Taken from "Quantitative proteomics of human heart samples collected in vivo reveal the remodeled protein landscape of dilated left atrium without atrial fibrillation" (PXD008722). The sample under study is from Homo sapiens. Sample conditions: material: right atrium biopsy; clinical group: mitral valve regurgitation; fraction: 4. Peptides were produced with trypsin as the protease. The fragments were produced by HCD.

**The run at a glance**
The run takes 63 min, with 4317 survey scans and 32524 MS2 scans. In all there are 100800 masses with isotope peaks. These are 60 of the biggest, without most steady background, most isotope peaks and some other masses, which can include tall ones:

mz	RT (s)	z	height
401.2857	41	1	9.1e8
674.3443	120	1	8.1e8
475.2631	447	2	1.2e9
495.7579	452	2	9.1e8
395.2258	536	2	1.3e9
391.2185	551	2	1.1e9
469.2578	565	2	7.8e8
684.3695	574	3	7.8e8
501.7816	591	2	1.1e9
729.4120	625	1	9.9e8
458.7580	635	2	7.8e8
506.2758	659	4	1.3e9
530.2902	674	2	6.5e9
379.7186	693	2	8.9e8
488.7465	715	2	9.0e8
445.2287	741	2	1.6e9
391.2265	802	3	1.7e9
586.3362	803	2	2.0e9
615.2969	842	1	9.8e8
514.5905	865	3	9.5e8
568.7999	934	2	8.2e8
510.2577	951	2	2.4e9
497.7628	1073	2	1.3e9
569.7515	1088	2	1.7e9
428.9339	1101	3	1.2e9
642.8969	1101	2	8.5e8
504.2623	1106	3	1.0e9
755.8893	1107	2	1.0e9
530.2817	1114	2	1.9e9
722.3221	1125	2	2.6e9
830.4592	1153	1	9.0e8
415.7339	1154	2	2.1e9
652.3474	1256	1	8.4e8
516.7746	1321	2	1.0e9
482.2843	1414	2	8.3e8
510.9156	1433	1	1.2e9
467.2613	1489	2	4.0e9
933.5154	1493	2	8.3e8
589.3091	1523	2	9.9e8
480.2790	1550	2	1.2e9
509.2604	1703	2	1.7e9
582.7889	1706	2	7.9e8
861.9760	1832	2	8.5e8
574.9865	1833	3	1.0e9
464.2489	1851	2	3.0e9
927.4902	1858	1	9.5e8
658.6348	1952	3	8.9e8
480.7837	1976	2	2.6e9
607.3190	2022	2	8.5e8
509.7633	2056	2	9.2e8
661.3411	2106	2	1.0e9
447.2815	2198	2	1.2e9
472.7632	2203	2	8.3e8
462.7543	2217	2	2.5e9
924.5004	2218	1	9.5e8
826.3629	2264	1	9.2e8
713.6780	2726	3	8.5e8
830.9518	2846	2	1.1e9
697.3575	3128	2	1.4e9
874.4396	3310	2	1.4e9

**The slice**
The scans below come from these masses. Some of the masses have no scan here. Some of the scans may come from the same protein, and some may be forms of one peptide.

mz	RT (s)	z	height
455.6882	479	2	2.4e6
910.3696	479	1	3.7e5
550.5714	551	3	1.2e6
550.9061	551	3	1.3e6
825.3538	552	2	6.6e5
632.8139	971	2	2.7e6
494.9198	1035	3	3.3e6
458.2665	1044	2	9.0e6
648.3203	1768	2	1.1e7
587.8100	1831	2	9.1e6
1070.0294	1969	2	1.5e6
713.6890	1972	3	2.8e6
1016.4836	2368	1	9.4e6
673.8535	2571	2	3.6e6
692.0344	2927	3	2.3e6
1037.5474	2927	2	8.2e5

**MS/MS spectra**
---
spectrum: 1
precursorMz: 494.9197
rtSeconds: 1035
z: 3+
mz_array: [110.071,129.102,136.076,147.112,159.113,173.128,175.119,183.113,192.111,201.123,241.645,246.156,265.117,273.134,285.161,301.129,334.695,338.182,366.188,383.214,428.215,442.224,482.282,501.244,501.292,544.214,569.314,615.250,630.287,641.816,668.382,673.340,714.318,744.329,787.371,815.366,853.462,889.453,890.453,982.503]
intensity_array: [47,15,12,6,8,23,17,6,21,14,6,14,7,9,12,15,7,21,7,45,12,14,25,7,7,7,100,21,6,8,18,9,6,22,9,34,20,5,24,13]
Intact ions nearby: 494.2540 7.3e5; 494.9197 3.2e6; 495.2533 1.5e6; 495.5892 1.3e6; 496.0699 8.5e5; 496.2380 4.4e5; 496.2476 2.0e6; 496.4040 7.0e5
Proposed sequence: TVHYEGGAVSVHAR - 99%
Source protein: Ryanodine receptor 2 (RYR2, Q92736)
Assigned peaks: 110.07 -> imm H; 136.08 -> imm Y; 173.13 -> a2; 175.12 -> y1; 183.11 -> b2-H2O; 192.11 -> y3++; 201.12 -> b2; 241.65 -> y4++; 246.16 -> y2; 273.13 -> int HY-CO; 285.16 -> y5++; 301.13 -> int HY; 334.70 -> y6++; 338.18 -> b3; 366.19 -> y3-NH3; 383.21 -> y3; 428.22 -> y12+++; 482.28 -> y4; 501.24 -> b4; 569.31 -> y5; 630.29 -> b5; 641.82 -> y12++; 668.38 -> y6; 744.33 -> b7; 787.37 -> a8; 815.37 -> b8; 853.46 -> y9; 982.50 -> y10

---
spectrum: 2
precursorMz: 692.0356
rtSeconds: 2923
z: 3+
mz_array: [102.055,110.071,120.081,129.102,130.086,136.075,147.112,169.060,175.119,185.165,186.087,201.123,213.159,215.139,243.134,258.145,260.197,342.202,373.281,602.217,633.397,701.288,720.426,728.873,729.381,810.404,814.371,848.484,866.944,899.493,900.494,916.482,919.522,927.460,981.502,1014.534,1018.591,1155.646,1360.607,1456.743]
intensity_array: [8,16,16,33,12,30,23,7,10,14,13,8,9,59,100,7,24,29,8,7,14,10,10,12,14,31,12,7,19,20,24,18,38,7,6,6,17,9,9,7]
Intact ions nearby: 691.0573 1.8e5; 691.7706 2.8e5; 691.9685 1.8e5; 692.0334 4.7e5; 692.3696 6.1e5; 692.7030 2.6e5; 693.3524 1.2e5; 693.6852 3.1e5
Proposed sequence: IEVLYGDEHVAQSPYILK - 99%
Source protein: Protein O-glucosyltransferase 3 (POGLUT3, Q7Z4H8)
Assigned peaks: 102.06 -> imm E; 110.07 -> imm H; 129.10 -> y1-H2O; 130.09 -> y1-NH3; 136.08 -> imm Y; 147.11 -> y1; 185.17 -> int VL-CO; 213.16 -> int VL; 215.14 -> a2; 243.13 -> b2; 260.20 -> y2; 342.20 -> b3; 373.28 -> y3; 633.40 -> y5; 720.43 -> y6; 728.87 -> y13++; 729.38 -> y13++ M+1; 810.40 -> y14++; 848.48 -> y7; 866.94 -> y15++; 916.48 -> y16++; 919.52 -> y8; 1018.59 -> y9; 1155.65 -> y10; 1456.74 -> y13

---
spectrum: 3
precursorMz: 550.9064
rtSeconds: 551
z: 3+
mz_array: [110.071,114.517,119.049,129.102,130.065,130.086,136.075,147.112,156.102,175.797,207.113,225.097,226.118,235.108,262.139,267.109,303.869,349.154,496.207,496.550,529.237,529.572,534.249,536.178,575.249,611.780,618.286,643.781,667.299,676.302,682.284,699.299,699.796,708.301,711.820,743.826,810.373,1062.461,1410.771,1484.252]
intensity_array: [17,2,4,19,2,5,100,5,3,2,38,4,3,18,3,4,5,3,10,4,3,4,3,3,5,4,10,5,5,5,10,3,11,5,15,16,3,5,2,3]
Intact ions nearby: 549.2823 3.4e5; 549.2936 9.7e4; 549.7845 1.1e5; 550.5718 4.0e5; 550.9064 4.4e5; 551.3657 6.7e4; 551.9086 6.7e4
Proposed sequence: YAEHSHDKWSM[Oxidation]DK isolated at M+1 - 98%
Source protein: Ryanodine receptor 2 (RYR2, Q92736)
Assigned peaks: 110.07 -> imm H; 129.10 -> y1-H2O; 130.09 -> y1-NH3; 136.08 -> imm Y; 147.11 -> y1; 207.11 -> a2; 225.10 -> int HS; 235.11 -> b2; 262.14 -> y2; 267.11 -> int EH; 496.21 -> y4; 529.24 -> prec-CH4SO+++; 529.57 -> prec-CH4SO+++ M+1; 536.18 -> int WSM[Oxidation]D; 575.25 -> y9++; 611.78 -> y10-CH4SO++; 618.29 -> y5-CH4SO; 643.78 -> y10++; 676.30 -> y11-CH4SO++; 682.28 -> y5; 699.30 -> y11-H2O++; 699.80 -> y11-NH3++; 708.30 -> y11++; 711.82 -> y12-CH4SO++; 743.83 -> y12++; 810.37 -> y6; 1062.46 -> y8

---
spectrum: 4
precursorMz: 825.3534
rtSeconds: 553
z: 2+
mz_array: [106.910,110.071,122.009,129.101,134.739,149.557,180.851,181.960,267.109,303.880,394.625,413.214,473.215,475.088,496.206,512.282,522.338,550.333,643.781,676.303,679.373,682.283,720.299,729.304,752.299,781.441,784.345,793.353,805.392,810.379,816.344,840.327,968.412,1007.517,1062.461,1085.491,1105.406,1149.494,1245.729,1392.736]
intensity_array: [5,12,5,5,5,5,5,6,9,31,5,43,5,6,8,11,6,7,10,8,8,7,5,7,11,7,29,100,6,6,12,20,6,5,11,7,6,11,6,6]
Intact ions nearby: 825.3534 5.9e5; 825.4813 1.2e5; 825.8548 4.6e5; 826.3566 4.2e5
Proposed sequence: YAEHSHDKWSM[Oxidation]DK - 99%
Source protein: Ryanodine receptor 2 (RYR2, Q92736)
Assigned peaks: 110.07 -> imm H; 129.10 -> y1-H2O; 267.11 -> int EH; 496.21 -> y4; 643.78 -> y10++; 682.28 -> y5; 752.30 -> b12++; 793.35 -> y6-NH3; 810.38 -> y6; 816.34 -> prec-H2O++; 840.33 -> b7; 968.41 -> b8; 1062.46 -> y8; 1085.49 -> y9-CH4SO; 1149.49 -> y9

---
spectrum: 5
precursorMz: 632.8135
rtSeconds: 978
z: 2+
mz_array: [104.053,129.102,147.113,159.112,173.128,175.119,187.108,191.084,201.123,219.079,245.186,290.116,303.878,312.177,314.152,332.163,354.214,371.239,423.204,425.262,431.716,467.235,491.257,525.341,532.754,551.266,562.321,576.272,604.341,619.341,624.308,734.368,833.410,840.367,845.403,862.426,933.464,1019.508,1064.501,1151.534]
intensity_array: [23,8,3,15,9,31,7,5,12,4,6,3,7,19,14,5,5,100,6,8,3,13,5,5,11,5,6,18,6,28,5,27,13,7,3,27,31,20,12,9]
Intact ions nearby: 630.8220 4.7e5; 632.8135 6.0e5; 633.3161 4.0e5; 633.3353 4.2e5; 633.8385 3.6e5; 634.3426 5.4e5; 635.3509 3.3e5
Proposed sequence: LSMAQDGHIHR - 99%
Source protein: Obscurin-like protein 1 (OBSL1, O75147)
Assigned peaks: 104.05 -> imm M; 173.13 -> a2; 175.12 -> y1; 191.08 -> int SM-CO; 201.12 -> b2; 219.08 -> int SM; 290.12 -> int SMA; 312.18 -> y2; 314.15 -> b3-H2O; 332.16 -> b3; 423.20 -> y7-NH3++; 425.26 -> y3; 431.72 -> y7++; 467.24 -> y8++; 532.75 -> y9++; 562.32 -> y4; 576.27 -> y10++; 619.34 -> y5; 734.37 -> y6; 840.37 -> b8; 845.40 -> y7-NH3; 862.43 -> y7; 933.46 -> y8; 1064.50 -> y9; 1151.53 -> y10

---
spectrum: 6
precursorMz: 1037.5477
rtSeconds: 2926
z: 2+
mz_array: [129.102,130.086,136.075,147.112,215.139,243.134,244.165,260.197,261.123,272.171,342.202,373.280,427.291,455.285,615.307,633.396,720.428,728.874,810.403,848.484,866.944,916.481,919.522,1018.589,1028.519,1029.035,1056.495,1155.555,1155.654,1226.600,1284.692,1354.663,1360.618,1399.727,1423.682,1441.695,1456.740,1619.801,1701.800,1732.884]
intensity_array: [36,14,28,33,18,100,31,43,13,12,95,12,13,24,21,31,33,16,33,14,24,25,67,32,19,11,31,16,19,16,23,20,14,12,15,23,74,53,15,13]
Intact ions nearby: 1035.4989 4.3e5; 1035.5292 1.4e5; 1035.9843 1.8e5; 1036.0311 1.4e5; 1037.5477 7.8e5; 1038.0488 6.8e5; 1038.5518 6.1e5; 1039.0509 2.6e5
Same neutral mass as scan 2, at another charge and at about the same time. Shared peaks include that scan's y8, y9, y10, y13, y13++, y14++, y15++ and y16++.
Proposed sequence: IEVLYGDEHVAQSPYILK - 99%
Source protein: Protein O-glucosyltransferase 3 (POGLUT3, Q7Z4H8)
Assigned peaks: 129.10 -> y1-H2O; 130.09 -> y1-NH3; 136.08 -> imm Y; 147.11 -> y1; 215.14 -> a2; 243.13 -> b2; 260.20 -> y2; 261.12 -> int PY; 342.20 -> b3; 373.28 -> y3; 427.29 -> a4; 455.29 -> b4; 633.40 -> y5; 720.43 -> y6; 728.87 -> y13++; 810.40 -> y14++; 848.48 -> y7; 866.94 -> y15++; 916.48 -> y16++; 919.52 -> y8; 1018.59 -> y9; 1029.04 -> prec-NH3++; 1056.50 -> b9; 1155.56 -> b10; 1155.65 -> y10; 1226.60 -> b11; 1284.69 -> y11; 1354.66 -> b12; 1399.73 -> y12; 1423.68 -> b13-H2O; 1441.70 -> b13; 1456.74 -> y13; 1619.80 -> y14; 1701.80 -> b15; 1732.88 -> y15

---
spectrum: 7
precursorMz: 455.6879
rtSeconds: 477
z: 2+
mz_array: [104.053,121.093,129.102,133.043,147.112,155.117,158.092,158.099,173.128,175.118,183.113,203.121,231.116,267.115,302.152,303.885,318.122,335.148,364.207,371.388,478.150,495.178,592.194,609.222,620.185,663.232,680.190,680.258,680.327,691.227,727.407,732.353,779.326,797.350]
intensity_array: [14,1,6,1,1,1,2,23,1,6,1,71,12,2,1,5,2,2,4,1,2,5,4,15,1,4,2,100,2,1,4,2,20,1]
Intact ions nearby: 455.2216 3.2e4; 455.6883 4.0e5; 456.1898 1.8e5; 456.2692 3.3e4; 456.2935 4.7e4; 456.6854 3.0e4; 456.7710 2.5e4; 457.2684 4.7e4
Proposed sequence: MVANC[Carbamidomethyl]C[Carbamidomethyl]R - 99%
Source protein: Ryanodine receptor 2 (RYR2, Q92736)
Assigned peaks: 104.05 -> imm M; 133.04 -> imm C(cam); 158.09 -> y1-NH3; 175.12 -> y1; 203.12 -> a2; 231.12 -> b2; 302.15 -> b3; 318.12 -> y2-NH3; 335.15 -> y2; 478.15 -> y3-NH3; 495.18 -> y3; 592.19 -> y4-NH3; 609.22 -> y4; 663.23 -> y5-NH3; 680.26 -> y5; 779.33 -> y6

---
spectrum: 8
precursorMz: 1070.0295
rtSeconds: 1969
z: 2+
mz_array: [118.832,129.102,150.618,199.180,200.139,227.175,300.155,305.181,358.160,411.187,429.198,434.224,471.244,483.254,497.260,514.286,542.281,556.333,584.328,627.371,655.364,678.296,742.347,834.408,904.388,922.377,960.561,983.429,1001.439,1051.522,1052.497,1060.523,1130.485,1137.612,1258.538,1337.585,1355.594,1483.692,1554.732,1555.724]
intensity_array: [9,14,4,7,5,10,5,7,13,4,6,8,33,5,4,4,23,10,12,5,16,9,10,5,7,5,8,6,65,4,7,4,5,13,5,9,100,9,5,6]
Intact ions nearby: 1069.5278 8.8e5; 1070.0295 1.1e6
Proposed sequence: LIEDLAKPGAEPPEEDEGTK isolated at M+1 - 99%
Source protein: Ryanodine receptor 2 (RYR2, Q92736)
Assigned peaks: 129.10 -> y1-H2O; 199.18 -> a2; 200.14 -> int AK; 227.18 -> b2; 300.16 -> int DLA; 305.18 -> y3; 358.16 -> int IED; 429.20 -> int EDLA; 434.22 -> y4; 471.24 -> b4; 556.33 -> a5; 584.33 -> b5; 627.37 -> a6; 655.36 -> b6; 678.30 -> y6; 742.35 -> y14++; 834.41 -> y16++; 904.39 -> y8; 983.43 -> y9-H2O; 1001.44 -> y9; 1060.52 -> prec-H2O++; 1130.49 -> y10; 1137.61 -> b11; 1258.54 -> y12; 1337.59 -> y13-H2O; 1355.59 -> y13; 1483.69 -> y14; 1554.73 -> y15; 1555.72 -> y15 M+1

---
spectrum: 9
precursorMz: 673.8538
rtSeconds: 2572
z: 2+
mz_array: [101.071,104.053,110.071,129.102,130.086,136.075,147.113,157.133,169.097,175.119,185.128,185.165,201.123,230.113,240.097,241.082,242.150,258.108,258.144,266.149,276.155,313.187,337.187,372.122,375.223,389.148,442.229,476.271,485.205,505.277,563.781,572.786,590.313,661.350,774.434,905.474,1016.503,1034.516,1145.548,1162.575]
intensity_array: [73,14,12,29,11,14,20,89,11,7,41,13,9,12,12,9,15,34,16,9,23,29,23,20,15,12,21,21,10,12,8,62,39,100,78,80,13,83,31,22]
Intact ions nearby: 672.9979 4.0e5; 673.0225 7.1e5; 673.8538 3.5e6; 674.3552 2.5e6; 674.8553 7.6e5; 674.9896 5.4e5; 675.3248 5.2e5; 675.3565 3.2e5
Proposed sequence: ALQEMLANTVEK - 99%
Source protein: Ryanodine receptor 2 (RYR2, Q92736)
Assigned peaks: 101.07 -> imm Q; 104.05 -> imm M; 129.10 -> y1-H2O; 130.09 -> y1-NH3; 147.11 -> y1; 157.13 -> a2; 185.13 -> b2; 201.12 -> int TV; 230.11 -> int QE-CO; 240.10 -> int QE-H2O; 242.15 -> int LQ; 258.11 -> int QE; 258.14 -> y2-H2O; 276.16 -> y2; 313.19 -> b3; 375.22 -> y3; 389.15 -> int QEM; 442.23 -> b4; 476.27 -> y4; 572.79 -> y10-H2O++; 590.31 -> y5; 661.35 -> y6; 774.43 -> y7; 905.47 -> y8; 1016.50 -> y9-H2O; 1034.52 -> y9; 1145.55 -> y10-NH3; 1162.58 -> y10

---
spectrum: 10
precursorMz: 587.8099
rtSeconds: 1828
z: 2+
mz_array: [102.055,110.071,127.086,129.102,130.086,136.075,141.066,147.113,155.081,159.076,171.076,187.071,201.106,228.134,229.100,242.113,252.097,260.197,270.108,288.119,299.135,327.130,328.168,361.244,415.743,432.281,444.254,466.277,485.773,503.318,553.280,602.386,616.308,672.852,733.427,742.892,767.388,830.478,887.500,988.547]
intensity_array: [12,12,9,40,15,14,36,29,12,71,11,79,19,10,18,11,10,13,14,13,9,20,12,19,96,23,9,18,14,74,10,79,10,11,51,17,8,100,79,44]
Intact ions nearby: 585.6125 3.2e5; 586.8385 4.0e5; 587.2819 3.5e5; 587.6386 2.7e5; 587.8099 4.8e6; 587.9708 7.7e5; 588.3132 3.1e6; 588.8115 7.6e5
Proposed sequence: GETGPMVAATLK - 99%
Source protein: Ryanodine receptor 2 (RYR2, Q92736)
Assigned peaks: 102.06 -> imm E; 127.09 -> int GP-CO; 129.10 -> y1-H2O; 130.09 -> y1-NH3; 147.11 -> y1; 155.08 -> int GP; 159.08 -> a2; 187.07 -> b2; 201.11 -> int PM-CO; 229.10 -> int PM; 260.20 -> y2; 270.11 -> b3-H2O; 288.12 -> b3; 327.13 -> b4-H2O; 328.17 -> int PMV; 361.24 -> y3; 415.74 -> y8++; 432.28 -> y4; 444.25 -> y9++; 485.77 -> y10-H2O++; 503.32 -> y5; 602.39 -> y6; 733.43 -> y7; 830.48 -> y8; 887.50 -> y9; 988.55 -> y10

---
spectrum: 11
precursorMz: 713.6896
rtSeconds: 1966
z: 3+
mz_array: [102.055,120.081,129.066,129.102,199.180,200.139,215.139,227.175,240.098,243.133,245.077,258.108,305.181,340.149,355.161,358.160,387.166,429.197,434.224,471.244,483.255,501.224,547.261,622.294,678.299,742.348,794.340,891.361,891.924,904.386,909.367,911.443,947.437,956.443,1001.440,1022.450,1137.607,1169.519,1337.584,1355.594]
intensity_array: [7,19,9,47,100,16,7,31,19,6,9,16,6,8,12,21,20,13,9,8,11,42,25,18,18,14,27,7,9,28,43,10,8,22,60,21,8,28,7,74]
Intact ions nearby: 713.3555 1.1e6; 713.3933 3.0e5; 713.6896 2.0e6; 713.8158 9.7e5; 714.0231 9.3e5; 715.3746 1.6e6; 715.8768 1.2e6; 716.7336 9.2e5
Proposed sequence: LIEDLAKPGAEPPEEDEGTK isolated at M+1 - 99%
Source protein: Ryanodine receptor 2 (RYR2, Q92736)
Assigned peaks: 102.06 -> imm E; 129.07 -> int GA; 129.10 -> y1-H2O; 199.18 -> a2; 200.14 -> int AK; 215.14 -> int IE-CO; 227.18 -> b2; 240.10 -> int GAE-H2O; 243.13 -> int IE; 245.08 -> int ED; 258.11 -> int GAE; 305.18 -> y3; 340.15 -> int IED-H2O; 355.16 -> int PGAE; 358.16 -> int IED; 429.20 -> int EDLA; 434.22 -> y4; 471.24 -> b4; 501.22 -> y9++; 678.30 -> y6; 742.35 -> y14++; 891.92 -> y17++; 904.39 -> y8; 947.44 -> y18-H2O++; 956.44 -> y18++; 1001.44 -> y9; 1137.61 -> b11; 1337.58 -> y13-H2O; 1355.59 -> y13

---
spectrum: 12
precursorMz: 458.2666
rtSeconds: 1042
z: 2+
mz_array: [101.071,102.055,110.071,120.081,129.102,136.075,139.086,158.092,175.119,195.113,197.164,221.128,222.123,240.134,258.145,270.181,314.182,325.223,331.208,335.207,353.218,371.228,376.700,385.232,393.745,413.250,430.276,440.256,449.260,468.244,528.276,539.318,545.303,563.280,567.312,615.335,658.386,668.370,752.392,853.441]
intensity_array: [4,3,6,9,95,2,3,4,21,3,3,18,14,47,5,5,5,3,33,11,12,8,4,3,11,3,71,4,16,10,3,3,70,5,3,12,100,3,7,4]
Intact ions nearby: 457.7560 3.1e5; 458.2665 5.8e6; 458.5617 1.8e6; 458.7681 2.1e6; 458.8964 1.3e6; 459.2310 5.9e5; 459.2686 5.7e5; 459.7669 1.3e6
Proposed sequence: EKLDVGVR - 99%
Source protein: Ryanodine receptor 2 (RYR2, Q92736)
Assigned peaks: 102.06 -> a1; 158.09 -> y1-NH3; 175.12 -> y1; 240.13 -> b2-H2O; 258.15 -> b2; 314.18 -> y3-NH3; 331.21 -> y3; 353.22 -> b3-H2O; 371.23 -> b3; 385.23 -> y7-NH3++; 393.75 -> y7++; 413.25 -> y4-NH3; 430.28 -> y4; 449.26 -> prec-H2O++; 468.24 -> b4-H2O; 528.28 -> y5-NH3; 545.30 -> y5; 567.31 -> b5-H2O; 658.39 -> y6

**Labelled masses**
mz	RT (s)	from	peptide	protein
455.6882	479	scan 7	MVANC[Carbamidomethyl]C[Carbamidomethyl]R	RYR2
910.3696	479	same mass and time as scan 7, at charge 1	MVANC[Carbamidomethyl]C[Carbamidomethyl]R	RYR2
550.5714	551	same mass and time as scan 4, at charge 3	YAEHSHDKWSM[Oxidation]DK	RYR2
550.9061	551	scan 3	YAEHSHDKWSM[Oxidation]DK isolated at M+1	RYR2
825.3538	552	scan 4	YAEHSHDKWSM[Oxidation]DK	RYR2
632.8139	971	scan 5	LSMAQDGHIHR	OBSL1
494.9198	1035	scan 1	TVHYEGGAVSVHAR	RYR2
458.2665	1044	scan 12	EKLDVGVR	RYR2
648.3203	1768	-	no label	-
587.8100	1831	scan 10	GETGPMVAATLK	RYR2
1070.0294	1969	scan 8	LIEDLAKPGAEPPEEDEGTK isolated at M+1	RYR2
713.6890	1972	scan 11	LIEDLAKPGAEPPEEDEGTK isolated at M+1	RYR2
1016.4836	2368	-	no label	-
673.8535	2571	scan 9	ALQEMLANTVEK	RYR2
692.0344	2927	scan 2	IEVLYGDEHVAQSPYILK	POGLUT3
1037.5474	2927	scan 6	IEVLYGDEHVAQSPYILK	POGLUT3

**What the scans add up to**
- Scans 1, 3, 4, 7, 8, 9, 10, 11 and 12: 7 peptides of Ryanodine receptor 2 (RYR2, Q92736). These scans cover residues 77-88, 259-272, 336-343, 2192-2198, 2724-2736, 3640-3659 and 3749-3760 of its 4967 residues.